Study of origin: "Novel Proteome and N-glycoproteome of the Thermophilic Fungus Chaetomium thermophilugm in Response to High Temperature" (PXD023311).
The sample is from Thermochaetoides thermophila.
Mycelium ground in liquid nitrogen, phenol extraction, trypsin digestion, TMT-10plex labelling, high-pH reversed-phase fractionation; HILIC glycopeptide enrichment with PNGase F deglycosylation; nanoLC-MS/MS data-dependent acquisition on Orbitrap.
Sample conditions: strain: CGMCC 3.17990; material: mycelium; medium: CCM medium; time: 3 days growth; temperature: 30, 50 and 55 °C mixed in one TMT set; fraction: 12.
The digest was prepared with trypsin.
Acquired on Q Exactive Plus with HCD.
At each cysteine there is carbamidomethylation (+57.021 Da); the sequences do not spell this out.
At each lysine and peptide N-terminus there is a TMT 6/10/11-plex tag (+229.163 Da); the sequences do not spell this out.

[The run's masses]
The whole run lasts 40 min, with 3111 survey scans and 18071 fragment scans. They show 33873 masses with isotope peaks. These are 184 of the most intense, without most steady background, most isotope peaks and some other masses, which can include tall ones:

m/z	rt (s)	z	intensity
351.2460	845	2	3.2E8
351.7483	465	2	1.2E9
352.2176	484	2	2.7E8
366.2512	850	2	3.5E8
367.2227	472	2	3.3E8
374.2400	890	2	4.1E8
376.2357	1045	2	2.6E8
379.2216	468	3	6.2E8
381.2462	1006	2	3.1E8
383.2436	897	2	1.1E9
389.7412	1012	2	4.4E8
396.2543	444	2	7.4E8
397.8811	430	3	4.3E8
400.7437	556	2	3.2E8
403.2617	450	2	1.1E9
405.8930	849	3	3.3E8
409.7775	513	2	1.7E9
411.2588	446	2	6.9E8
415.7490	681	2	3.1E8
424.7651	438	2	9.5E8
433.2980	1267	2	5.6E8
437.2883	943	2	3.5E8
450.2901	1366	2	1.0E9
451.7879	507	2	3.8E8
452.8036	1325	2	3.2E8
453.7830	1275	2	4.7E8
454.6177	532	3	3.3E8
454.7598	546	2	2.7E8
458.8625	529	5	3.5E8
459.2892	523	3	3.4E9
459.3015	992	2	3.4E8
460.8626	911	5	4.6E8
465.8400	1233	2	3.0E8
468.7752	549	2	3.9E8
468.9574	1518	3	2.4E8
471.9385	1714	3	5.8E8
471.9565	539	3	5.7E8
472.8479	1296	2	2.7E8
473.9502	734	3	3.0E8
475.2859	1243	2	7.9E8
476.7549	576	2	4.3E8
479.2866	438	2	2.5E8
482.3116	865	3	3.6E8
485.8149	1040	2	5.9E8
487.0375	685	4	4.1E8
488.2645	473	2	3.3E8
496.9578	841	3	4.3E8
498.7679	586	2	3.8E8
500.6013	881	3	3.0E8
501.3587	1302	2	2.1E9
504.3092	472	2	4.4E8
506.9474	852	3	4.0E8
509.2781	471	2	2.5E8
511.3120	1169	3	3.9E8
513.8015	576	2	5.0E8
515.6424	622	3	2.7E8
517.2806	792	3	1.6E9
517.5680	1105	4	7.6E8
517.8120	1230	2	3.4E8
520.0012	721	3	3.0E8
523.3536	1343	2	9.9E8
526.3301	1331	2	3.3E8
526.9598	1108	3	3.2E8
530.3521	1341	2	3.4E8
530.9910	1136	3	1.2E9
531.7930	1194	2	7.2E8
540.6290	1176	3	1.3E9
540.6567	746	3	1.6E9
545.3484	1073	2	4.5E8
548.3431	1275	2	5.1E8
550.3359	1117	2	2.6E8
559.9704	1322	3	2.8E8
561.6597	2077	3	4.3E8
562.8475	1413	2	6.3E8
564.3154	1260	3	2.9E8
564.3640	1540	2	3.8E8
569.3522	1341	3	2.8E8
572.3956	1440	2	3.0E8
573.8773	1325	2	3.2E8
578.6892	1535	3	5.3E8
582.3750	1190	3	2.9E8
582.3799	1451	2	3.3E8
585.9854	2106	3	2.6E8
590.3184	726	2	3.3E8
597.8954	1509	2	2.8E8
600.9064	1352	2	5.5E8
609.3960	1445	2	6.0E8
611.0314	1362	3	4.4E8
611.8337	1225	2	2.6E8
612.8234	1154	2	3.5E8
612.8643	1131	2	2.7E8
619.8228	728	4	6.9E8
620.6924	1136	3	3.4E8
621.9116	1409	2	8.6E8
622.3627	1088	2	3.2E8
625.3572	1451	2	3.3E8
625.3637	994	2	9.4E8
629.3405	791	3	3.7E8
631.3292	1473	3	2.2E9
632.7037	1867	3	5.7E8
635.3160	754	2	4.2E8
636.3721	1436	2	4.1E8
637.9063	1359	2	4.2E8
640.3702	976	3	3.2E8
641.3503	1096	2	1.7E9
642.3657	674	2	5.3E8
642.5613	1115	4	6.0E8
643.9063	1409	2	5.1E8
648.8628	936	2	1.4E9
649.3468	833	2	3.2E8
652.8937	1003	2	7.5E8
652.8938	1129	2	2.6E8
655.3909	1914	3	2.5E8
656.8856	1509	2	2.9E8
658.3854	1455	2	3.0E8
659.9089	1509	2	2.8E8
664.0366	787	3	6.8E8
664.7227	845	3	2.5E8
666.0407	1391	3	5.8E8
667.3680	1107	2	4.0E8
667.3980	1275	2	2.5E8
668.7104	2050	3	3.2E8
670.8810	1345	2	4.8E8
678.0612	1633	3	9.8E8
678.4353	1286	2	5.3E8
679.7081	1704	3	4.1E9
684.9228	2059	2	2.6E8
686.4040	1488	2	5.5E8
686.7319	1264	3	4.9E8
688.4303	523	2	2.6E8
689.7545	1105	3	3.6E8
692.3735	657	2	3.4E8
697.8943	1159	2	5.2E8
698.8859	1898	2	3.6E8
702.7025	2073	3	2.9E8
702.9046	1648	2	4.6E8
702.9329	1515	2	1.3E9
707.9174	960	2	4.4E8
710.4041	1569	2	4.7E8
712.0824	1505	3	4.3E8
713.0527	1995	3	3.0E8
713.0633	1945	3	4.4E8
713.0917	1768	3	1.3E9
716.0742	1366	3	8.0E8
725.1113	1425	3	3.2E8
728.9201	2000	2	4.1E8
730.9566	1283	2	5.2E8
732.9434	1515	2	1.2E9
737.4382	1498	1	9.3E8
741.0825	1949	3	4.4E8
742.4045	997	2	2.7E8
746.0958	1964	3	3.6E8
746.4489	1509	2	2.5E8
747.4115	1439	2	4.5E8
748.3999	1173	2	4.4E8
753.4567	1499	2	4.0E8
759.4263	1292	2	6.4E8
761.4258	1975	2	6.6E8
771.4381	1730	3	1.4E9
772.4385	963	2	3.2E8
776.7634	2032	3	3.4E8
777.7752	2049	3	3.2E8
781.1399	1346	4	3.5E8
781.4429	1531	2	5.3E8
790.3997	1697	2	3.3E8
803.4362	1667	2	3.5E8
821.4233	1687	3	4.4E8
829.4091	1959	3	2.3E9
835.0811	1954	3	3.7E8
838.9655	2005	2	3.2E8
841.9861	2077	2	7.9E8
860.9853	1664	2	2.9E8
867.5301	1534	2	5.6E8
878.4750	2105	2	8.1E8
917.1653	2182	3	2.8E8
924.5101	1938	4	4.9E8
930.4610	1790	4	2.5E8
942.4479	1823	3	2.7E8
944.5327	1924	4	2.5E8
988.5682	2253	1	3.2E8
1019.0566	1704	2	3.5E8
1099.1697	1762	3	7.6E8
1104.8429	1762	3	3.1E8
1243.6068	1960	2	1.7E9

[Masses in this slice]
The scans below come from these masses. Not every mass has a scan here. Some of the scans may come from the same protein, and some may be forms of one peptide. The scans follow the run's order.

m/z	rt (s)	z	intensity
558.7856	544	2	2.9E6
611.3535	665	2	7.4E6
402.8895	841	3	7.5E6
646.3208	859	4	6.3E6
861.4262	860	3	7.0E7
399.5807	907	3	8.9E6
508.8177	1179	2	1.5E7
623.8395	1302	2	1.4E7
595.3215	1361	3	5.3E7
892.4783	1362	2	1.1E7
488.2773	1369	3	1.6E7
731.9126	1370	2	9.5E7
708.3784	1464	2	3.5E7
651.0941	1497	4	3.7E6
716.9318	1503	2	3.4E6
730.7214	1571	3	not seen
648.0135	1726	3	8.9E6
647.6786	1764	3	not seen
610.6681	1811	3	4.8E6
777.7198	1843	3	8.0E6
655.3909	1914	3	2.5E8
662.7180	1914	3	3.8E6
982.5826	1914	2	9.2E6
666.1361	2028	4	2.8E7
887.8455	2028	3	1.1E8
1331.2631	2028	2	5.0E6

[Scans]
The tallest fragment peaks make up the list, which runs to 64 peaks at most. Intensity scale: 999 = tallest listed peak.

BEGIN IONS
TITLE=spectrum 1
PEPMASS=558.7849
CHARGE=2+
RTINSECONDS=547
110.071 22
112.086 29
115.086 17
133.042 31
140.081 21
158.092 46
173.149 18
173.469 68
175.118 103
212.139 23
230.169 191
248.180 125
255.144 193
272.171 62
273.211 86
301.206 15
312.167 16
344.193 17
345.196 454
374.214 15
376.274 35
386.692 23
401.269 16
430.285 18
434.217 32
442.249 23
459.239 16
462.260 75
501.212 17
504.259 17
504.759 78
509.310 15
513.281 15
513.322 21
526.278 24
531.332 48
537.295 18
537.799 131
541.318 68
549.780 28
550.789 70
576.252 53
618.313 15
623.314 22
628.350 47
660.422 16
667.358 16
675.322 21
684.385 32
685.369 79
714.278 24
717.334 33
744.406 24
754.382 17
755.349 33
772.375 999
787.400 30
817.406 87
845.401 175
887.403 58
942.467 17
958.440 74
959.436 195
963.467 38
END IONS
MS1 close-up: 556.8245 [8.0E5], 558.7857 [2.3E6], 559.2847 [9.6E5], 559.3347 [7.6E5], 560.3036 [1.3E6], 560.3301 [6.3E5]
Explained peaks:
- y1, 175.118
- y2, 272.171
- y5, 576.252
- y6, 675.322
- y7, 772.375
- y7 2+, 386.692
- b1, 345.196
- b2, 442.249
- b3, 541.318
- b4, 628.350
- b5, 685.369
- b6, 845.401
- y1-NH3, 158.092
- y2-NH3, 255.144
- y7-NH3, 755.349
- b5-H2O, 667.358
- a3, 513.322
- a6, 817.406
- precursor-H2O 2+, 549.780
- int(PVSGC), 501.212
- imm. R-NH3, 112.086
- imm. C(cam), 133.042
- tag ion, 230.169
Top candidate: DPVSGCPR
Probability: 99%
Protein: Long-chain-alcohol oxidase (CTHT_0018560, G0S2U9, Chaetomium thermophilum)

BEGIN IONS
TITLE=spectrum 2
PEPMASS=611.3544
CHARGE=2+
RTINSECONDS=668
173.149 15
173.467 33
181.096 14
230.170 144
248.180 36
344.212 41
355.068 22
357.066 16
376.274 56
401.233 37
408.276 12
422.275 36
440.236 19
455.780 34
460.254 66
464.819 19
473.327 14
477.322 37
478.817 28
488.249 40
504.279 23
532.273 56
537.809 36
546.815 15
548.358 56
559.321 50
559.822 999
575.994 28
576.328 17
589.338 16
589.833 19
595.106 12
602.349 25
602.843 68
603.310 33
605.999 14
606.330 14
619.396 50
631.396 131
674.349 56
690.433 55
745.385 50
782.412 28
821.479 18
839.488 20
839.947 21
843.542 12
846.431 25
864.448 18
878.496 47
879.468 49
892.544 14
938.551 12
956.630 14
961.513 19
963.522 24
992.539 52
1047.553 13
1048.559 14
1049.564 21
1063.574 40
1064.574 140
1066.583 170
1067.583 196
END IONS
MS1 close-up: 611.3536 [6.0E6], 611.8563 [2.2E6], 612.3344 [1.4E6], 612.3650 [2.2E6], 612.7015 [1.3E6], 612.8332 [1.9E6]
Explained peaks:
- y1, 376.274
- y2, 477.322
- y3, 548.358
- y4, 619.396
- y5, 690.433
- y6, 821.479
- y7, 878.496
- b1, 344.212
- b2, 401.233
- b3, 532.273
- b4, 603.310
- b5, 674.349
- b6, 745.385
- b7, 846.431
- a3, 504.279
- precursor-H2O 2+, 602.349
- precursor-NH3 2+, 602.843
- tag ion, 230.170
Top candidate: NGMAAATK
Probability: 99%
Protein: Isocitrate lyase (CTHT_0010800, G0S0P9, Chaetomium thermophilum)

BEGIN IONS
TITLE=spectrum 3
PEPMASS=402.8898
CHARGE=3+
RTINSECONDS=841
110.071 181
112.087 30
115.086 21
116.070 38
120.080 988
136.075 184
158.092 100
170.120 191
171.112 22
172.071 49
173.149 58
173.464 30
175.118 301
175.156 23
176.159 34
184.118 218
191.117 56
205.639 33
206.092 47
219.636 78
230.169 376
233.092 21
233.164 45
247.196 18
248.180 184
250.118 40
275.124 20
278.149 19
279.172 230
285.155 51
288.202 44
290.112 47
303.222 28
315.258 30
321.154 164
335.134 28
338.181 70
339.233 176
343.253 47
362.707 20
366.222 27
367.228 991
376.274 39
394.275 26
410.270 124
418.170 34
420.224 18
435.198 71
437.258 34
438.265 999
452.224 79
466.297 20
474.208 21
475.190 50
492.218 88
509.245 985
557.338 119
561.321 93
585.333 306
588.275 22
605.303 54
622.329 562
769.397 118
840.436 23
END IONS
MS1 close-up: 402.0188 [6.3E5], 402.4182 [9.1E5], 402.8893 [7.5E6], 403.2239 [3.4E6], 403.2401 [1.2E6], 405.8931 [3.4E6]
Explained peaks:
- y1, 175.118
- y2, 338.181
- y3, 452.224
- y4, 509.245
- y5, 622.329
- y6, 769.397
- y7, 840.436
- b1, 367.228
- b1 2+, 184.118
- b2, 438.265
- b2 2+, 219.636
- b3, 585.333
- y1-NH3, 158.092
- y2-NH3, 321.154
- y3-NH3, 435.198
- y4-NH3, 492.218
- y5-NH3, 605.303
- a1, 339.233
- a2, 410.270
- a3, 557.338
- int(LG), 171.112
- int(GN), 172.071
- int(LGN), 285.155
- int(GNY), 335.134
- imm. H, 110.071
- imm. R-NH3, 112.087
- imm. F, 120.080
- imm. Y, 136.075
- tag ion, 230.169
Top candidate: HAFLGNYR
Probability: 99%
Protein: Importin N-terminal domain-containing protein (CTHT_0048410, G0SB02, Chaetomium thermophilum)

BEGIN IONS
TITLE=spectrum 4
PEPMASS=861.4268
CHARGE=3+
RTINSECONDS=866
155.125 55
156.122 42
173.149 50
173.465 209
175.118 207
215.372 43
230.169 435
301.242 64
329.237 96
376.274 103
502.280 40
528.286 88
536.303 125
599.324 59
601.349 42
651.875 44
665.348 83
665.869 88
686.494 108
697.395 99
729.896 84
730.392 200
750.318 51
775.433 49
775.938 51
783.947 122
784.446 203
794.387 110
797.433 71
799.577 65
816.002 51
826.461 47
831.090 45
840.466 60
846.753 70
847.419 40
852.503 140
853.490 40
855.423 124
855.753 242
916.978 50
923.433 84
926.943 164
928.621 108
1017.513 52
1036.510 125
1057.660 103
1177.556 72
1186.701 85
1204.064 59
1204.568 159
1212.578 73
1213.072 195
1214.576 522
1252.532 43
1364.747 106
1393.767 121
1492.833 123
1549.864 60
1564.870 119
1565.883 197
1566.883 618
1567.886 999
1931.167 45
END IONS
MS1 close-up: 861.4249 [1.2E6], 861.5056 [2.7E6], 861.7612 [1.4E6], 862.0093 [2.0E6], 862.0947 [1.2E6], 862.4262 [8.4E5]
Explained peaks:
- y1, 175.118
- y6, 750.318
- y10, 1252.532
- y13 2+, 926.943
- b3, 502.280
- b5, 730.392
- b7 2+, 601.349
- b8 2+, 665.869
- b9 2+, 729.896
- b12 2+, 916.978
- b14 2+, 1017.513
- b17 2+, 1204.568
- precursor-H2O 3+, 855.423
- precursor-NH3 3+, 855.753
- tag ion, 230.169
Top candidate: SGQLDKNEQTCLSNCVDR
Probability: 90%
Protein: Mitochondrial import inner membrane translocase subunit (CTHT_0023640, G0S506, Chaetomium thermophilum)
Probable second peptide in the scan: VKLEEECK, charge 2, m/z 861.51; its peaks: y1 376.274, y2 536.303, y3 665.348, b2 686.494, y4 794.387, b3 799.577, y5 923.433, b4 928.621, y6 1036.510, b5 1057.660, b6 1186.701, y7 1393.767

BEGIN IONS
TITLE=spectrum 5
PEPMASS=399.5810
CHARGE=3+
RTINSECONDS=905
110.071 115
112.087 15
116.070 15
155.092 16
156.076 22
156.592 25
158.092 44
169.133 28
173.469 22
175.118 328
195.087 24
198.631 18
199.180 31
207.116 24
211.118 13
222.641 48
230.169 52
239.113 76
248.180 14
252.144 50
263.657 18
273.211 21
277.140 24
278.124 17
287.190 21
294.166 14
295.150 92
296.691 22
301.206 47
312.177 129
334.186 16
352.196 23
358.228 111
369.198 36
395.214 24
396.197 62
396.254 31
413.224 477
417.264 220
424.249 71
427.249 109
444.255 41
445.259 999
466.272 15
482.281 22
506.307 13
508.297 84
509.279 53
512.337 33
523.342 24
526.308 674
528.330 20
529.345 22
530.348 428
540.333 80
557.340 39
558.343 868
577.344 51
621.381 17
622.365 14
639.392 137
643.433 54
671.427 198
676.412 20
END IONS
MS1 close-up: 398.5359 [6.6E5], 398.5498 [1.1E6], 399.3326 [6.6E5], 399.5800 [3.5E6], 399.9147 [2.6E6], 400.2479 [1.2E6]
Explained peaks:
- y1, 175.118
- y2, 312.177
- y2 2+, 156.592
- y3, 413.224
- y3 2+, 207.116
- y4, 526.308
- y4 2+, 263.657
- y5, 639.392
- b1, 301.206
- b2, 358.228
- b3, 445.259
- b4, 558.343
- b5, 671.427
- y1-NH3, 158.092
- y2-H2O, 294.166
- y2-NH3, 295.150
- y3-H2O, 395.214
- y3-NH3, 396.197
- y4-H2O, 508.297
- y4-NH3, 509.279
- y5-H2O, 621.381
- y5-NH3, 622.365
- b3-H2O, 427.249
- b4-H2O, 540.333
- a1, 273.211
- a3, 417.264
- a4, 530.348
- a5, 643.433
- int(TH-CO), 211.118
- int(TH), 239.113
- int(LTH-H2O), 334.186
- int(LTH), 352.196
- imm. H, 110.071
- imm. R-NH3, 112.087
- tag ion, 230.169
Top candidate: AGSLILTHR
Probability: 99%
Protein: Long-chain-alcohol oxidase (CTHT_0018560, G0S2U9, Chaetomium thermophilum)

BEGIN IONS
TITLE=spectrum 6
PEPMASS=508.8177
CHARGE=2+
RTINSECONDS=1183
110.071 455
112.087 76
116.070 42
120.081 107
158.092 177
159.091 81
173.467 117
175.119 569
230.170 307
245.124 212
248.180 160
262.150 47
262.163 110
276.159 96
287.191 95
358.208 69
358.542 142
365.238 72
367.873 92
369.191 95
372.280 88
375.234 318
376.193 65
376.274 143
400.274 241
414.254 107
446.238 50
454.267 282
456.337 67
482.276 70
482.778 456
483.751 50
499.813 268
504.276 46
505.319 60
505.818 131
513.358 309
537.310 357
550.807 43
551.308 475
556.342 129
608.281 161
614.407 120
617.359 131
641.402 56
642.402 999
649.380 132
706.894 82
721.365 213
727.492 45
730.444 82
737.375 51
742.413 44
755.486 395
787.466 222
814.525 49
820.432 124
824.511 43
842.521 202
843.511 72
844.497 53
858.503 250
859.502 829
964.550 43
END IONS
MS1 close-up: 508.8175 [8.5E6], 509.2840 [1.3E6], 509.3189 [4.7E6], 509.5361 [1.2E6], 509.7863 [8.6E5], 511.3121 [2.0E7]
Explained peaks:
- y1, 175.119
- y2, 262.150
- y3, 375.234
- y4, 504.276
- y5, 617.359
- y6, 730.444
- b1, 287.191
- b2, 400.274
- b3, 513.358
- b4, 642.402
- b5, 755.486
- b6, 842.521
- y1-NH3, 158.092
- y2-NH3, 245.124
- y3-NH3, 358.208
- b6-H2O, 824.511
- a2, 372.280
- a4, 614.407
- a5, 727.492
- a6, 814.525
- precursor-H2O 2+, 499.813
- imm. R-NH3, 112.087
- tag ion, 230.170
Top candidate: GIIELSR
Probability: 99%
Protein: Long-chain-alcohol oxidase (CTHT_0018560, G0S2U9, Chaetomium thermophilum)

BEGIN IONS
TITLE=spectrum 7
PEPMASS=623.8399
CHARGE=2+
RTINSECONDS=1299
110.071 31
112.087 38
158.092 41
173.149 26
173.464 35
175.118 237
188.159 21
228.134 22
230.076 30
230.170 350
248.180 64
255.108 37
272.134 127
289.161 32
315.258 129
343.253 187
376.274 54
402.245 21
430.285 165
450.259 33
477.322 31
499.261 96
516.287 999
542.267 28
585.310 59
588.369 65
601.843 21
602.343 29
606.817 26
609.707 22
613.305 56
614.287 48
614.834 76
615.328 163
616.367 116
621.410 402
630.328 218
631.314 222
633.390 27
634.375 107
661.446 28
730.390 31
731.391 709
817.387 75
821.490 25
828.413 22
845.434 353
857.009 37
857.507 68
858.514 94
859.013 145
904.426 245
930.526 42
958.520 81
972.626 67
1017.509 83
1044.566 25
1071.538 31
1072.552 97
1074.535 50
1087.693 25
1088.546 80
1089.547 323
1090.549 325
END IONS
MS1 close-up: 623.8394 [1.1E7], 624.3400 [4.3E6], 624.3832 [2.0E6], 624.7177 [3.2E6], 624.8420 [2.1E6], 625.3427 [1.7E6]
Explained peaks:
- y1, 175.118
- y2, 289.161
- y3, 402.245
- y4, 516.287
- y5, 631.314
- y6, 817.387
- y7, 904.426
- b1, 343.253
- b2, 430.285
- b3, 616.367
- b4, 731.391
- b5, 845.434
- b6, 958.520
- b7, 1072.552
- y1-NH3, 158.092
- y2-NH3, 272.134
- y4-NH3, 499.261
- y5-NH3, 614.287
- b5-NH3, 828.413
- a1, 315.258
- a3, 588.369
- a6, 930.526
- a7, 1044.566
- precursor-H2O 2+, 614.834
- precursor-NH3 2+, 615.328
- int(NI), 228.134
- int(N(+0.98)N), 230.076
- imm. R-NH3, 112.087
- tag ion, 230.170
Top candidate: LSWN(+0.98)NINR
Probability: 99%
Protein: Alpha-mannosidase (CTHT_0067100, G0SGP6, Chaetomium thermophilum)

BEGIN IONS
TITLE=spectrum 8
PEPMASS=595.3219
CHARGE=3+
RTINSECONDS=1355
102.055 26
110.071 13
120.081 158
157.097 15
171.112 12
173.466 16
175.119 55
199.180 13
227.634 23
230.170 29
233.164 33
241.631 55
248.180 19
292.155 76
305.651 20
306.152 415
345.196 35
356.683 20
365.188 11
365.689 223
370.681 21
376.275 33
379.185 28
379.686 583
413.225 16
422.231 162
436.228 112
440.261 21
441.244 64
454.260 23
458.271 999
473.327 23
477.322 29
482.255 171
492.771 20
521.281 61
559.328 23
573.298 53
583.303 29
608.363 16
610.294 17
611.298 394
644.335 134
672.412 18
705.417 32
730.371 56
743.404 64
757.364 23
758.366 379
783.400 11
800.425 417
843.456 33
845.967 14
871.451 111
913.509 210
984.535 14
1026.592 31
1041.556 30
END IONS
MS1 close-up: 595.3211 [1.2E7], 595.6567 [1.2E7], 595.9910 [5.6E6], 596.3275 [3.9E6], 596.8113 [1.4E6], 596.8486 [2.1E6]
Explained peaks:
- y1, 175.119
- y4, 458.271
- y5, 573.298
- y6, 644.335
- y7, 743.404
- y8, 800.425
- y9, 913.509
- y10, 1026.592
- b1, 345.196
- b2, 482.255
- b2 2+, 241.631
- b3, 611.298
- b3 2+, 306.152
- b4, 758.366
- b4 2+, 379.686
- b5, 871.451
- b5 2+, 436.228
- b6, 984.535
- b6 2+, 492.771
- b7, 1041.556
- b7 2+, 521.281
- y4-H2O, 440.261
- y4-NH3, 441.244
- y8-NH3, 783.400
- b4-H2O 2+, 370.681
- a2, 454.260
- a3, 583.303
- a4, 730.371
- a5, 843.456
- int(GV), 157.097
- int(LG), 171.112
- imm. E, 102.055
- imm. H, 110.071
- imm. F, 120.081
- tag ion, 230.170
Top candidate: DHEFILGVADPSVR
Probability: 99%
Protein: Isocitrate lyase (CTHT_0010800, G0S0P9, Chaetomium thermophilum)

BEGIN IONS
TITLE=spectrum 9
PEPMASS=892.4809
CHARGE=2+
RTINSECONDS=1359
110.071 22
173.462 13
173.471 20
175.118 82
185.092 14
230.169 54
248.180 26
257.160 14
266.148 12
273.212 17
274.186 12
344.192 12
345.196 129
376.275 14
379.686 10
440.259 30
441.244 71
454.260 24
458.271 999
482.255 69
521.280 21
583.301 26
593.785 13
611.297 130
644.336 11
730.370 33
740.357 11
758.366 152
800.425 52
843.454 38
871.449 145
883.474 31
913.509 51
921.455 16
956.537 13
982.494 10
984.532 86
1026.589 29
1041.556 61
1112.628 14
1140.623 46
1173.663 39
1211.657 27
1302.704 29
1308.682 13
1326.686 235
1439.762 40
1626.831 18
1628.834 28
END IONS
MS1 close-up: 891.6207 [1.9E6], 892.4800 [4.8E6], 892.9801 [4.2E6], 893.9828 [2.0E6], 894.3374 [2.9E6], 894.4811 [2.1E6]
Same neutral mass as scan 8, in a different charge state and at about the same time. The peaks in common include that scan's b7, b7 2+, y1, y4, y6, y8, y9 and y10.
Explained peaks:
- y1, 175.118
- y2, 274.186
- y4, 458.271
- y6, 644.336
- y8, 800.425
- y9, 913.509
- y10, 1026.589
- y11, 1173.663
- y12, 1302.704
- y13, 1439.762
- b1, 345.196
- b2, 482.255
- b3, 611.297
- b4, 758.366
- b5, 871.449
- b6, 984.532
- b7, 1041.556
- b7 2+, 521.280
- b8, 1140.623
- b9, 1211.657
- b10, 1326.686
- y2-NH3, 257.160
- y3-NH3, 344.192
- y4-H2O, 440.259
- y4-NH3, 441.244
- b4-H2O, 740.357
- b10-H2O, 1308.682
- a2, 454.260
- a3, 583.301
- a4, 730.370
- a5, 843.454
- a6, 956.537
- a8, 1112.628
- precursor-H2O 2+, 883.474
- int(PS), 185.092
- imm. H, 110.071
- tag ion, 230.169
Top candidate: DHEFILGVADPSVR
Probability: 99%
Protein: Isocitrate lyase (CTHT_0010800, G0S0P9, Chaetomium thermophilum)

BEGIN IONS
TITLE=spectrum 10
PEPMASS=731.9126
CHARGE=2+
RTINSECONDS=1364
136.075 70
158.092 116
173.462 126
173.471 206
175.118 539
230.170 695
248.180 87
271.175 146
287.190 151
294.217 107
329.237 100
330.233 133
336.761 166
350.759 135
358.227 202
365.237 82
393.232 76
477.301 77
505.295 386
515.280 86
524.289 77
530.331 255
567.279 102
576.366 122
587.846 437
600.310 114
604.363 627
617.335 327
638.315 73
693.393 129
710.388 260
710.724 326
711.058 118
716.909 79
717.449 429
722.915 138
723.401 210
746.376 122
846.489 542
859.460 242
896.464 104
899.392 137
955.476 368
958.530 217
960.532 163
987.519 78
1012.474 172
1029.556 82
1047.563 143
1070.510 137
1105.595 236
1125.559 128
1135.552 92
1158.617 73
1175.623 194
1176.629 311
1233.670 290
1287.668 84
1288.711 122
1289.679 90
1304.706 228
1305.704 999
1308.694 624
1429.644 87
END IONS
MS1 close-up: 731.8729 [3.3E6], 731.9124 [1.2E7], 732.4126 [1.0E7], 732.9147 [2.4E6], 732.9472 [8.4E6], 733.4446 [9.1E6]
Explained peaks:
- y1, 175.118
- y5, 617.335
- y6, 746.376
- y7, 859.460
- y8, 958.530
- y9, 1105.595
- y10, 1176.629
- b1, 287.190
- b2, 358.227
- b3, 505.295
- b4, 604.363
- b5, 717.449
- b6, 846.489
- b7, 960.532
- b8, 1047.563
- b9, 1175.623
- b10, 1288.711
- y1-NH3, 158.092
- y2-NH3, 271.175
- y5-NH3, 600.310
- b8-H2O, 1029.556
- a2, 330.233
- a3, 477.301
- a4, 576.366
- precursor-NH3 2+, 723.401
- tag ion, 230.170
Top candidate: GAFVLENSQLR
Probability: 99%
Protein: Alpha-mannosidase (CTHT_0067100, G0SGP6, Chaetomium thermophilum)

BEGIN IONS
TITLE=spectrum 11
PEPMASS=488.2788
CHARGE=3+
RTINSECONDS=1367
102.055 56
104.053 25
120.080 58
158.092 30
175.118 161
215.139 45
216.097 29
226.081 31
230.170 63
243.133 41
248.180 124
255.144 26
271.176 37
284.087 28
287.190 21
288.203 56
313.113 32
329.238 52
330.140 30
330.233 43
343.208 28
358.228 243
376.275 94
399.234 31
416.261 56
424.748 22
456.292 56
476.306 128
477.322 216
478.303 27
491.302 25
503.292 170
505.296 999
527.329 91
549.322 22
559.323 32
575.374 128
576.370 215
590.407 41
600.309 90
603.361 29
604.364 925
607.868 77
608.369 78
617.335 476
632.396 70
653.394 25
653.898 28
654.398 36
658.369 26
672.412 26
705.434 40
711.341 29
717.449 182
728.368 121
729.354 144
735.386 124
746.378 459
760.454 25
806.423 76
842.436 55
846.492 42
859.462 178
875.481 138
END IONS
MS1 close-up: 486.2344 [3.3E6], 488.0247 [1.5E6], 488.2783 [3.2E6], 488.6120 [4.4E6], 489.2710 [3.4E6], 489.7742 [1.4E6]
Same neutral mass as scan 10, at another charge and at about the same time. Recurring here: that scan's b3, b4, b5, b6, y1, y5, y6 and y7.
Explained peaks:
- y1, 175.118
- y2, 288.203
- y3, 416.261
- y4, 503.292
- y5, 617.335
- y6, 746.378
- y7, 859.462
- b1, 287.190
- b2, 358.228
- b3, 505.296
- b4, 604.364
- b5, 717.449
- b6, 846.492
- y1-NH3, 158.092
- y2-NH3, 271.176
- y3-NH3, 399.234
- y5-NH3, 600.309
- y6-H2O, 728.368
- y6-NH3, 729.354
- y7-NH3, 842.436
- a2, 330.233
- a4, 576.370
- int(LE-CO), 215.139
- int(SQ), 216.097
- int(LE), 243.133
- int(NSQ), 330.140
- imm. E, 102.055
- imm. F, 120.080
- tag ion, 230.170
Top candidate: GAFVLENSQLR
Probability: 99%
Protein: Alpha-mannosidase (CTHT_0067100, G0SGP6, Chaetomium thermophilum)

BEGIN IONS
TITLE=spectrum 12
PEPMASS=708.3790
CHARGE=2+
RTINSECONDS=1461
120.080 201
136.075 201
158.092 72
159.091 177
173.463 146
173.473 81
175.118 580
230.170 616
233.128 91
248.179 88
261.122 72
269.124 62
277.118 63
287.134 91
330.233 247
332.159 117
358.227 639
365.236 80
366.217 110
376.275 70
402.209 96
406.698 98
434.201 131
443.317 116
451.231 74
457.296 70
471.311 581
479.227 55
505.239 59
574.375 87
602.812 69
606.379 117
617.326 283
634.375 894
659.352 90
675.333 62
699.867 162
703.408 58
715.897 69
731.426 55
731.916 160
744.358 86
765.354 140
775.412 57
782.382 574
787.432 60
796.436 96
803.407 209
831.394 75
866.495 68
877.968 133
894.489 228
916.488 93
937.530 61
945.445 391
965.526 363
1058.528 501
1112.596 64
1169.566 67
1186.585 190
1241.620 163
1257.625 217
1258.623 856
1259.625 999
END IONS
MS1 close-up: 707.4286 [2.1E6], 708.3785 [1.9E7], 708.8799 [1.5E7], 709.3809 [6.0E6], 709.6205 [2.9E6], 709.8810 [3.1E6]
Explained peaks:
- y1, 175.118
- y3, 451.231
- y6, 782.382
- y7, 945.445
- y8, 1058.528
- b1, 358.227
- b2, 471.311
- b3, 634.375
- b4, 731.426
- b5, 894.489
- b6, 965.526
- b7, 1112.596
- y1-NH3, 158.092
- y2-NH3, 287.134
- y3-NH3, 434.201
- y4-NH3, 505.239
- y6-NH3, 765.354
- a1, 330.233
- a2, 443.317
- a3, 606.379
- a5, 866.495
- a6, 937.530
- precursor-NH3 2+, 699.867
- int(YP-CO), 233.128
- int(YP), 261.122
- int(FE), 277.118
- int(PYA), 332.159
- int(PYAF), 479.227
- imm. F, 120.080
- imm. Y, 136.075
- tag ion, 230.170
Top candidate: QLYPYAFER
Probability: 99%
Protein: Alpha-mannosidase (CTHT_0067100, G0SGP6, Chaetomium thermophilum)

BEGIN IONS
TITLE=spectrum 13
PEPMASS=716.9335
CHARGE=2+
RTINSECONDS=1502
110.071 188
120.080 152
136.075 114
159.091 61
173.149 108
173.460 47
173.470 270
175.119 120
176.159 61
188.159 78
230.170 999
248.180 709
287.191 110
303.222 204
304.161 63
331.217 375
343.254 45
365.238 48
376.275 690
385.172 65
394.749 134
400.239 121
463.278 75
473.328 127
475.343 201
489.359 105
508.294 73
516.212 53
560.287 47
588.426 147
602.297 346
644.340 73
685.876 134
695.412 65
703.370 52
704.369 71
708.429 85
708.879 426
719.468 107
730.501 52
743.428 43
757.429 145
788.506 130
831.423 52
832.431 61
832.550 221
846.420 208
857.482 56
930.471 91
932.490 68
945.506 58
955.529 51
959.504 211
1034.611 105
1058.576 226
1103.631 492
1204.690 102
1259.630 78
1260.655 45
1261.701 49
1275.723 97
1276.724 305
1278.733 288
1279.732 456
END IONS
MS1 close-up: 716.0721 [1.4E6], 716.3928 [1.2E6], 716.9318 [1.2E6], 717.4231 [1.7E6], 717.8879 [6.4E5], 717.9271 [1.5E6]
Explained peaks:
- y1, 376.275
- y2, 489.359
- y4, 730.501
- b4, 703.370
- b5, 831.423
- a1, 331.217
- tag ion, 230.170
Top candidate: ENMVQILK
Probability: 45%
Protein: General transcription and DNA repair factor IIH subunit TFB5 (CTHT_0052580, G0SDQ1, Chaetomium thermophilum), if the peptide is right

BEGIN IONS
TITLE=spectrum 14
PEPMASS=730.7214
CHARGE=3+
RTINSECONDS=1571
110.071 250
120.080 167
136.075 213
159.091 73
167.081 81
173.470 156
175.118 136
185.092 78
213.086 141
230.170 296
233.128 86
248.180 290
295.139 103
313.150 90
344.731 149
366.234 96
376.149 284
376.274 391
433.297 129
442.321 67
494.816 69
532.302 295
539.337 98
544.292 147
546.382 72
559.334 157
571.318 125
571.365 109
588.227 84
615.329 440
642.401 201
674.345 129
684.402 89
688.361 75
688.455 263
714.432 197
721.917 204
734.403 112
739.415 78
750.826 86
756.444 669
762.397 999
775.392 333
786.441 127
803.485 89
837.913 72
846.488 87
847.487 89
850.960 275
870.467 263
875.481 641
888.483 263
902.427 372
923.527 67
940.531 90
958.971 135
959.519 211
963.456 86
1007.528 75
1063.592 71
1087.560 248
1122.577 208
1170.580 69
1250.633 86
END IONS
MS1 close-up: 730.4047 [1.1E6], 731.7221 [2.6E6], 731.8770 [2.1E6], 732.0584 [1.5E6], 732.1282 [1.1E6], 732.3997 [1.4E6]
Explained peaks:
- y1, 175.118
- y6, 688.361
- y7, 775.392
- y8, 888.483
- y9, 959.519
- y10, 1122.577
- y11, 1250.633
- b2, 442.321
- b3, 571.365
- b4, 642.401
- b5, 756.444
- b7, 940.531
- y8-H2O, 870.467
- b5-NH3, 739.415
- int(PSQ-H2O), 295.139
- int(PSQ), 313.150
- imm. Y, 136.075
- tag ion, 230.170
Top candidate: VIEANPSQYALSEAEIAR
Probability: 99%
Protein: t-SNARE affecting a late Golgi compartment protein 1 (CTHT_0027930, G0S7F2, Chaetomium thermophilum)

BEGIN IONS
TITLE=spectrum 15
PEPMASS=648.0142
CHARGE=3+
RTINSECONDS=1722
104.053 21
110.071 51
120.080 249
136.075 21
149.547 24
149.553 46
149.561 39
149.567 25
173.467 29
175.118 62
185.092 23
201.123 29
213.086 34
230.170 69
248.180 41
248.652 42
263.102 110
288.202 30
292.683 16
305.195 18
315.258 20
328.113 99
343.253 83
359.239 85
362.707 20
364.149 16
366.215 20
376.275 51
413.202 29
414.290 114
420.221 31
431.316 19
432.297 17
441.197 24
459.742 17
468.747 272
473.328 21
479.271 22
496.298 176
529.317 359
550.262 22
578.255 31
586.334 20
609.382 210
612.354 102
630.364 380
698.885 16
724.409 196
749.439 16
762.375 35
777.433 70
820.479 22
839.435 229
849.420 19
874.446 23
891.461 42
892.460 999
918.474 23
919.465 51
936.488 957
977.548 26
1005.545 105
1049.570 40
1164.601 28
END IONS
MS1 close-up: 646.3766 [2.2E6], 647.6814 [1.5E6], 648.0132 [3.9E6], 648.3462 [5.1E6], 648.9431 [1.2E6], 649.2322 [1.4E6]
Explained peaks:
- y1, 175.118
- y2, 288.202
- y3, 359.239
- y4, 496.298
- y4 2+, 248.652
- y5, 609.382
- y5 2+, 305.195
- y6, 724.409
- y6 2+, 362.707
- y7, 839.435
- y7 2+, 420.221
- y8, 936.488
- y8 2+, 468.747
- y9, 1049.570
- y10, 1164.601
- b1, 343.253
- b2, 414.290
- b3, 529.317
- b4, 630.364
- b5, 777.433
- b6, 892.460
- b7, 1005.545
- y4-NH3, 479.271
- y8-H2O, 918.474
- y8-NH3, 919.465
- y8-H2O 2+, 459.742
- b4-H2O, 612.354
- b6-H2O, 874.446
- a1, 315.258
- a5, 749.439
- a7, 977.548
- int(PD-CO), 185.092
- int(PD), 213.086
- int(FD), 263.102
- int(PDD), 328.113
- int(N(+0.98)TF), 364.149
- int(DIPD), 441.197
- int(PDDIH), 578.255
- imm. H, 110.071
- imm. F, 120.080
- tag ion, 230.170
Top candidate: LAN(+0.98)TFDIPDDIHALR via the M+1 peak
Probability: 90%
Protein: trimethyllysine dioxygenase (CTHT_0067480, G0SGT3, Chaetomium thermophilum)

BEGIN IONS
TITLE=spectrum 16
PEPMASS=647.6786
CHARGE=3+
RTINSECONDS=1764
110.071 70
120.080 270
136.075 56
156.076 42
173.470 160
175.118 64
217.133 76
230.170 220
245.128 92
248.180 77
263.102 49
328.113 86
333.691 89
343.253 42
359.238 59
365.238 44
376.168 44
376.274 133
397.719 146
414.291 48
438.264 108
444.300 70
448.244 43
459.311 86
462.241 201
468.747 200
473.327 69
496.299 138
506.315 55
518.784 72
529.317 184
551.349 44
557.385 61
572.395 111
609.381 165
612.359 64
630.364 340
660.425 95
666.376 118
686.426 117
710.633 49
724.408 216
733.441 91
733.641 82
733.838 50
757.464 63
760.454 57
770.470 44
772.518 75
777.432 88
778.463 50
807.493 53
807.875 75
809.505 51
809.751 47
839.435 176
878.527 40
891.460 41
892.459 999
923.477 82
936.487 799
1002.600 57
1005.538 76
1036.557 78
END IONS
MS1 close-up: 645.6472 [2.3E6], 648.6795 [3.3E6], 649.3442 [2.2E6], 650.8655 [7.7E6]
Explained peaks:
- y1, 175.118
- y3, 359.238
- y4, 496.299
- y5, 609.381
- y6, 724.408
- y7, 839.435
- y8, 936.487
- y8 2+, 468.747
- b1, 343.253
- b2, 414.291
- b3, 529.317
- b4, 630.364
- b5, 777.432
- b6, 892.459
- b7, 1005.538
- b4-H2O, 612.359
- int(FD), 263.102
- int(PDD), 328.113
- imm. H, 110.071
- imm. F, 120.080
- tag ion, 230.170
Top candidate: LAN(+0.98)TFDIPDDIHALR
Probability: 99%
Protein: trimethyllysine dioxygenase (CTHT_0067480, G0SGT3, Chaetomium thermophilum)

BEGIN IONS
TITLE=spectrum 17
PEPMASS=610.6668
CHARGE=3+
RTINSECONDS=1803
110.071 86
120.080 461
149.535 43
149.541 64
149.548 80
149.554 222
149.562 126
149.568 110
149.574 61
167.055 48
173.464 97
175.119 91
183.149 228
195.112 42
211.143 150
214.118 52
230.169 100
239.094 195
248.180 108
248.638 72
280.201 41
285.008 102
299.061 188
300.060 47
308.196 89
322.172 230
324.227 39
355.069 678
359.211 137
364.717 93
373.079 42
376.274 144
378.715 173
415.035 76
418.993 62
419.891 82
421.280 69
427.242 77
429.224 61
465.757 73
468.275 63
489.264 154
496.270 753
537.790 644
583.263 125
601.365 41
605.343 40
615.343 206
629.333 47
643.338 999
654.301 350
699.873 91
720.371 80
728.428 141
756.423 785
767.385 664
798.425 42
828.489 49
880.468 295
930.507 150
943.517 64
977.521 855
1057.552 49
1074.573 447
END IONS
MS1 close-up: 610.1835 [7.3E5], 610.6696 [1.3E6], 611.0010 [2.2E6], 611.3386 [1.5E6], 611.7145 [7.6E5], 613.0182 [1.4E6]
Explained peaks:
- y1, 175.119
- y4, 583.263
- y5, 654.301
- y6, 767.385
- y7, 880.468
- y8, 977.521
- y8 2+, 489.264
- y9, 1074.573
- y9 2+, 537.790
- b1, 359.211
- b2, 496.270
- b2 2+, 248.638
- b3, 643.338
- b3 2+, 322.172
- b4, 756.423
- b4 2+, 378.715
- b5 2+, 427.242
- y9-NH3, 1057.552
- a2, 468.275
- a3, 615.343
- a4, 728.428
- int(LP-CO), 183.149
- int(PP), 195.112
- int(LP), 211.143
- int(LPP), 308.196
- int(PIL), 324.227
- int(LPPI), 421.280
- imm. H, 110.071
- imm. F, 120.080
- tag ion, 230.169
Top candidate: EHFLPPILATCFR
Probability: 99%
Protein: Importin N-terminal domain-containing protein (CTHT_0048410, G0SB02, Chaetomium thermophilum)

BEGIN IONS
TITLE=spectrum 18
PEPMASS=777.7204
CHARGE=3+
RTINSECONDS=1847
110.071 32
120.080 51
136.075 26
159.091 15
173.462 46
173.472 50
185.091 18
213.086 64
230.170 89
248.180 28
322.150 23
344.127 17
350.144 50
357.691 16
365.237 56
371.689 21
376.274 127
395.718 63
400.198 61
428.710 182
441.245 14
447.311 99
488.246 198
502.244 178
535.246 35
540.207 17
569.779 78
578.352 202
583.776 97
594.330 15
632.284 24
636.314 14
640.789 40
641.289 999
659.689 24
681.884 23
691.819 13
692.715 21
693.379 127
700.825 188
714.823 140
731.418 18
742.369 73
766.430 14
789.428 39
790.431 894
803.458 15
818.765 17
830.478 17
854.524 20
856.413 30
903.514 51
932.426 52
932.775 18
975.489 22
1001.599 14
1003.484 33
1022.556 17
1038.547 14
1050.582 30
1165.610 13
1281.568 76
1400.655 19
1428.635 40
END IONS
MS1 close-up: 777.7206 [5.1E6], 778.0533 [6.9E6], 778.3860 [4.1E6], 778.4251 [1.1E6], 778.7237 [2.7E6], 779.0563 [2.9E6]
Explained peaks:
- y1, 376.274
- y2, 447.311
- y3, 578.352
- y4, 693.379
- y5, 790.431
- y5 2+, 395.718
- y6, 903.514
- y7, 1050.582
- y8, 1165.610
- b4, 742.369
- b4 2+, 371.689
- b5 2+, 400.198
- b6, 856.413
- b6 2+, 428.710
- b7, 1003.484
- b7 2+, 502.244
- b8 2+, 583.776
- b9, 1281.568
- b9 2+, 641.289
- b10, 1428.635
- b10 2+, 714.823
- b9-H2O 2+, 632.284
- a7, 975.489
- int(PD-CO), 185.091
- int(PD), 213.086
- int(PDM), 344.127
- imm. H, 110.071
- imm. F, 120.080
- imm. Y, 136.075
- tag ion, 230.170
Top candidate: Q(-17.03)THYGGFYDFIPDMAK
Probability: 70%
Protein: trimethyllysine dioxygenase (CTHT_0067480, G0SGT3, Chaetomium thermophilum), if the peptide is right

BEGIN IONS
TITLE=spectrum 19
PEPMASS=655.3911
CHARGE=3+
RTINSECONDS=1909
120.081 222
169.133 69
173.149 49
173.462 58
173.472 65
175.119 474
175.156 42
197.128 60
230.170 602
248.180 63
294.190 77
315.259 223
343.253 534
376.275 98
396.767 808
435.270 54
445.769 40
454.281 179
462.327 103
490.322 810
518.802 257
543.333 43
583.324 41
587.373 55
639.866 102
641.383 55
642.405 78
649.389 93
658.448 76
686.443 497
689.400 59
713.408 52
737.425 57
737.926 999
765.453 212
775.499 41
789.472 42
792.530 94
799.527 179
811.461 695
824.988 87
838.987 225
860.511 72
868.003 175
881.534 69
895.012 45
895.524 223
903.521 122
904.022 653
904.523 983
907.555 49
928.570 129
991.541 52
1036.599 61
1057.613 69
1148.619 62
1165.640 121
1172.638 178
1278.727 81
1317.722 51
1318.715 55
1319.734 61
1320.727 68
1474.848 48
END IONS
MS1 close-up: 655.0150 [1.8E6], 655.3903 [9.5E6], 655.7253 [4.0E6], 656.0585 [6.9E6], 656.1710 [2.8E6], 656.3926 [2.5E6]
Explained peaks:
- y1, 175.119
- y3, 435.270
- y4, 792.530
- y4 2+, 396.767
- y5, 907.555
- y5 2+, 454.281
- y6, 1036.599
- y6 2+, 518.802
- y7, 1165.640
- y7 2+, 583.324
- y8, 1278.727
- y8 2+, 639.866
- y9 2+, 689.400
- y10, 1474.848
- y10 2+, 737.926
- y11 2+, 811.461
- b1, 343.253
- b2, 490.322
- b3, 587.373
- b4, 686.443
- b5, 799.527
- b6, 928.570
- b7, 1057.613
- b8, 1172.638
- b9 2+, 765.453
- b10 2+, 838.987
- b11 2+, 895.524
- y4-NH3, 775.499
- y5-NH3 2+, 445.769
- y7-NH3, 1148.619
- a1, 315.259
- a2, 462.327
- a4, 658.448
- precursor-H2O 3+, 649.389
- int(PV-CO), 169.133
- int(PV), 197.128
- imm. F, 120.081
- tag ion, 230.170
Top candidate: LFPVIEEDKFLR
Probability: 99%
Protein: trimethyllysine dioxygenase (CTHT_0067480, G0SGT3, Chaetomium thermophilum)

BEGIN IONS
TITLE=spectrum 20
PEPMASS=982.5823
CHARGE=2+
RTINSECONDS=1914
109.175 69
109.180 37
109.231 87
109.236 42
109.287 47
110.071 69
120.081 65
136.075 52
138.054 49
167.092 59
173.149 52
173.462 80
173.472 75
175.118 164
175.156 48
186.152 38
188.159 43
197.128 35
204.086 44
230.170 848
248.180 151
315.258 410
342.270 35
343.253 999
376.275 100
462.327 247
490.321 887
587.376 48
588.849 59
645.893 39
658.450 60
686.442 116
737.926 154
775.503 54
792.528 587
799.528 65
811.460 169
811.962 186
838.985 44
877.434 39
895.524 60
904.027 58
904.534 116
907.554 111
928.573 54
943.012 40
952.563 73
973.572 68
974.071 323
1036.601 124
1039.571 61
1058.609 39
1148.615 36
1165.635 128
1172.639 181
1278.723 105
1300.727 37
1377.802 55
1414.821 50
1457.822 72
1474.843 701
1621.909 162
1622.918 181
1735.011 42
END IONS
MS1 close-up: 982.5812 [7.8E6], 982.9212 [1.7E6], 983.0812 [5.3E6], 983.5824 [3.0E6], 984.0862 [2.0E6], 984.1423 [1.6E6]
Same neutral mass as scan 19, at another charge and at about the same time. The peaks in common include that scan's y4, y5, y6, y7, y8, y10, y10 2+ and y11 2+.
Explained peaks:
- y1, 175.118
- y4, 792.528
- y5, 907.554
- y6, 1036.601
- y7, 1165.635
- y8, 1278.723
- y9, 1377.802
- y10, 1474.843
- y10 2+, 737.926
- y11, 1621.909
- y11 2+, 811.460
- b1, 343.253
- b2, 490.321
- b3, 587.376
- b4, 686.442
- b5, 799.528
- b6, 928.573
- b8, 1172.639
- b10 2+, 838.985
- b11 2+, 895.524
- y4-NH3, 775.503
- y7-NH3, 1148.615
- y10-NH3, 1457.822
- a1, 315.258
- a2, 462.327
- a4, 658.450
- precursor-H2O 2+, 973.572
- precursor-NH3 2+, 974.071
- int(PV), 197.128
- imm. F, 120.081
- tag ion, 230.170
- y11 2+ isotope, 811.962
- y11 isotope, 1622.918
Top candidate: LFPVIEEDKFLR
Probability: 99%
Protein: trimethyllysine dioxygenase (CTHT_0067480, G0SGT3, Chaetomium thermophilum)

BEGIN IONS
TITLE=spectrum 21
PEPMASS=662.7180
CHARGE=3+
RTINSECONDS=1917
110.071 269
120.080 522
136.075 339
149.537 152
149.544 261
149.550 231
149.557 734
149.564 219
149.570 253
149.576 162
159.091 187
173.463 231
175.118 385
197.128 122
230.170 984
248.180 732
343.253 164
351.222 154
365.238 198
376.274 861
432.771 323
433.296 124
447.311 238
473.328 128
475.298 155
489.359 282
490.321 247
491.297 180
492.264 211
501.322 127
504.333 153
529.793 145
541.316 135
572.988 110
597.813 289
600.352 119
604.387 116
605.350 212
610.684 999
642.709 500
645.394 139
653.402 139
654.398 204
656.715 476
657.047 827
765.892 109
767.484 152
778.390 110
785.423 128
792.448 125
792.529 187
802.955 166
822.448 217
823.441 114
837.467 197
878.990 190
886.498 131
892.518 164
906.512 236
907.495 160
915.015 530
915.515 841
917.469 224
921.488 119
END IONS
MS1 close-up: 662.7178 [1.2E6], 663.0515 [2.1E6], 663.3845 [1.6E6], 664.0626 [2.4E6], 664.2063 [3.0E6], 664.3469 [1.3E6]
Explained peaks:
- y1, 175.118
- y4, 792.529
- y6 2+, 529.793
- y11 2+, 822.448
- b1, 343.253
- b2, 490.321
- b11 2+, 906.512
- precursor-H2O 3+, 656.715
- precursor-NH3 3+, 657.047
- imm. F, 120.080
- tag ion, 230.170
Top candidate: LFPVIEEDKFLR with a sodium ion in place of a proton (+21.982 Da) (unlocalised)
Probability: 25%
Protein: trimethyllysine dioxygenase (CTHT_0067480, G0SGT3, Chaetomium thermophilum), if the peptide is right

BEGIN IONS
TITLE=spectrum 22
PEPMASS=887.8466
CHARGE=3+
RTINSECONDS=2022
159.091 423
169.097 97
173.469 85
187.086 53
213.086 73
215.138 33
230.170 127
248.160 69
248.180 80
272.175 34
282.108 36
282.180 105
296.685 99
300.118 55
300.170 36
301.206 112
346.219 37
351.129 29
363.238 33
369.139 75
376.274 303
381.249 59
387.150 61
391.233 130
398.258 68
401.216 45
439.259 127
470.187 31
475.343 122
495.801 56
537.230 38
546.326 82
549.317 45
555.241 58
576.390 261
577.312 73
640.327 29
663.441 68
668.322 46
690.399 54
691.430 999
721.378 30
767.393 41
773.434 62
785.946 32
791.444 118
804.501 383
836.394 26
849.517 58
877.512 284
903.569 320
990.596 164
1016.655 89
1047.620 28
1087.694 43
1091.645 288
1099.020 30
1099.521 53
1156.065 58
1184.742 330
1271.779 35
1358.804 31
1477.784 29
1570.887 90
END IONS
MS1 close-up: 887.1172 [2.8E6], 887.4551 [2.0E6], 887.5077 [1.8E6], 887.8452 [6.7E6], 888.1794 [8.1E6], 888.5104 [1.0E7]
Explained peaks:
- y1, 376.274
- y2, 475.343
- y3, 576.390
- y5, 804.501
- y6, 903.569
- y7, 1016.655
- y8, 1087.694
- y9, 1184.742
- y10, 1271.779
- y11, 1358.804
- y13, 1570.887
- y13 2+, 785.946
- b1, 301.206
- b2, 398.258
- b5, 691.430
- b6, 877.512
- b7, 990.596
- b8, 1091.645
- b12, 1477.784
- a5, 663.441
- a6, 849.517
- int(PA), 169.097
- int(PD), 213.086
- int(LT), 215.138
- int(WL-CO), 272.175
- int(PDS-H2O), 282.108
- int(PAI), 282.180
- int(PDS), 300.118
- int(WL), 300.170
- int(PAIV), 381.249
- int(PDSS), 387.150
- int(PPPV), 391.233
- int(WLT), 401.216
- int(PDSSPA), 555.241
- int(PPPVW), 577.312
- int(PPPVWL), 690.399
- imm. W, 159.091
- tag ion, 230.170
Top candidate: APPPVWLTPDSSPAIVLDTVK
Probability: 99%
Protein: Alpha-mannosidase (CTHT_0067100, G0SGP6, Chaetomium thermophilum)

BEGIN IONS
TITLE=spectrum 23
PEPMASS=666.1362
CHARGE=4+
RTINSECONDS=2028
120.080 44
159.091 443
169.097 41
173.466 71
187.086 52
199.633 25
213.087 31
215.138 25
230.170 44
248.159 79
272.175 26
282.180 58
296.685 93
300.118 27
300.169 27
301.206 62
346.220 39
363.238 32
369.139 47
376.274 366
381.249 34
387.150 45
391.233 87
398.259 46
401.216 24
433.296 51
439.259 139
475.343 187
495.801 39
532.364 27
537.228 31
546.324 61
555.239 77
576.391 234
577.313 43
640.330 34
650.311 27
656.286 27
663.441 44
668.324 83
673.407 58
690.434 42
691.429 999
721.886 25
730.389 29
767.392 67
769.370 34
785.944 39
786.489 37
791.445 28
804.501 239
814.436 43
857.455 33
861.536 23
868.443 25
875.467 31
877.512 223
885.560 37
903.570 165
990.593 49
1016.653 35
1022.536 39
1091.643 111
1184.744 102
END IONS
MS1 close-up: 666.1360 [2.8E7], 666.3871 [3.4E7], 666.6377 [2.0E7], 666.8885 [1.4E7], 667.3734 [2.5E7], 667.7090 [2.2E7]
The same neutral mass as scan 22, at another charge and at about the same time. Shared peaks include that scan's y1, y2, y3, y5, y6, y7, y9 and y13 2+.
Explained peaks:
- y1, 376.274
- y2, 475.343
- y3, 576.391
- y5, 804.501
- y6, 903.570
- y7, 1016.653
- y9, 1184.744
- y13 2+, 785.944
- b1, 301.206
- b2, 398.259
- b5, 691.429
- b6, 877.512
- b7, 990.593
- b8, 1091.643
- y4-H2O, 673.407
- y5-H2O, 786.489
- y6-H2O, 885.560
- a5, 663.441
- int(PA), 169.097
- int(PD), 213.087
- int(LT), 215.138
- int(WL-CO), 272.175
- int(PAI), 282.180
- int(PDS), 300.118
- int(WL), 300.169
- int(PAIV), 381.249
- int(PDSS), 387.150
- int(PPPV), 391.233
- int(WLT), 401.216
- int(PDSSPA), 555.239
- int(PPPVW), 577.313
- imm. W, 159.091
- tag ion, 230.170
Top candidate: APPPVWLTPDSSPAIVLDTVK
Probability: 99%
Protein: Alpha-mannosidase (CTHT_0067100, G0SGP6, Chaetomium thermophilum)

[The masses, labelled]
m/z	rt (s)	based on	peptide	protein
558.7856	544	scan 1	DPVSGCPR	Long-chain-alcohol oxidase (G0S2U9)
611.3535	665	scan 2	NGMAAATK	Isocitrate lyase (G0S0P9)
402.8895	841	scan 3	HAFLGNYR	Importin N-terminal domain-containing protein (G0SB02)
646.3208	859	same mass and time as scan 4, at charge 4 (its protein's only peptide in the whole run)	SGQLDKNEQTCLSNCVDR	Mitochondrial import inner membrane translocase subunit (G0S506) (rests on one peptide)
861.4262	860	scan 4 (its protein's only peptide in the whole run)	SGQLDKNEQTCLSNCVDR	Mitochondrial import inner membrane translocase subunit (G0S506) (rests on one peptide)
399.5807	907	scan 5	AGSLILTHR	Long-chain-alcohol oxidase (G0S2U9)
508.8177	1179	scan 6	GIIELSR	Long-chain-alcohol oxidase (G0S2U9)
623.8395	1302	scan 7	LSWN(+0.98)NINR	Alpha-mannosidase (G0SGP6)
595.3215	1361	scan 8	DHEFILGVADPSVR	Isocitrate lyase (G0S0P9)
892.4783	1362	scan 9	DHEFILGVADPSVR	Isocitrate lyase (G0S0P9)
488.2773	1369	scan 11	GAFVLENSQLR	Alpha-mannosidase (G0SGP6)
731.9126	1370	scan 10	GAFVLENSQLR	Alpha-mannosidase (G0SGP6)
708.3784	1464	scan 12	QLYPYAFER	Alpha-mannosidase (G0SGP6)
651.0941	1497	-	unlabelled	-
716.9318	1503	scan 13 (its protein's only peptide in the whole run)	ENMVQILK (only a guess)	General transcription and DNA repair factor IIH subunit TFB5 (G0SDQ1), if the peptide is right (rests on one peptide)
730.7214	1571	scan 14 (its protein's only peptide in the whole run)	VIEANPSQYALSEAEIAR	t-SNARE affecting a late Golgi compartment protein 1 (G0S7F2) (rests on one peptide)
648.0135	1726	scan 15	LAN(+0.98)TFDIPDDIHALR via the M+1 peak	trimethyllysine dioxygenase (G0SGT3)
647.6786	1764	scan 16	LAN(+0.98)TFDIPDDIHALR	trimethyllysine dioxygenase (G0SGT3)
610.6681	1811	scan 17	EHFLPPILATCFR	Importin N-terminal domain-containing protein (G0SB02)
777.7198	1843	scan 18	Q(-17.03)THYGGFYDFIPDMAK (uncertain)	trimethyllysine dioxygenase (G0SGT3), if the peptide is right
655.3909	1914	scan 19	LFPVIEEDKFLR	trimethyllysine dioxygenase (G0SGT3)
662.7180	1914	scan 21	LFPVIEEDKFLR, carrying a sodium ion in place of a proton (+21.982 Da) at an undetermined site (only a guess)	trimethyllysine dioxygenase (G0SGT3), if the peptide is right
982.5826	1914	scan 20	LFPVIEEDKFLR	trimethyllysine dioxygenase (G0SGT3)
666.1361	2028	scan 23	APPPVWLTPDSSPAIVLDTVK	Alpha-mannosidase (G0SGP6)
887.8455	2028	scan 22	APPPVWLTPDSSPAIVLDTVK	Alpha-mannosidase (G0SGP6)
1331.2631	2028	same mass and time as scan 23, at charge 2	APPPVWLTPDSSPAIVLDTVK	Alpha-mannosidase (G0SGP6)

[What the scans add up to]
- Scans 1, 5 and 6: 3 peptides of Long-chain-alcohol oxidase (CTHT_0018560, G0S2U9, Chaetomium thermophilum). These scans cover residues 138-146, 585-592 and 608-614 of its 786 residues.
- Scans 2, 8 and 9: 2 peptides of Isocitrate lyase (CTHT_0010800, G0S0P9, Chaetomium thermophilum). These scans cover residues 286-299 and 401-408 of its 566 residues.
- Scans 3 and 17: 2 peptides of Importin N-terminal domain-containing protein (CTHT_0048410, G0SB02, Chaetomium thermophilum). These scans cover residues 460-467 and 949-961 of its 1283 residues.
- Scans 7, 10, 11, 12, 22 and 23: 4 peptides of Alpha-mannosidase (CTHT_0067100, G0SGP6, Chaetomium thermophilum). These scans cover residues 340-348, 429-436, 716-726 and 976-996 of its 1079 residues.
- Scans 15, 16, 19 and 20: 2 peptides of trimethyllysine dioxygenase (CTHT_0067480, G0SGT3, Chaetomium thermophilum). These scans cover residues 137-151 and 364-375 of its 480 residues. Scans 18 and 21 may belong here too.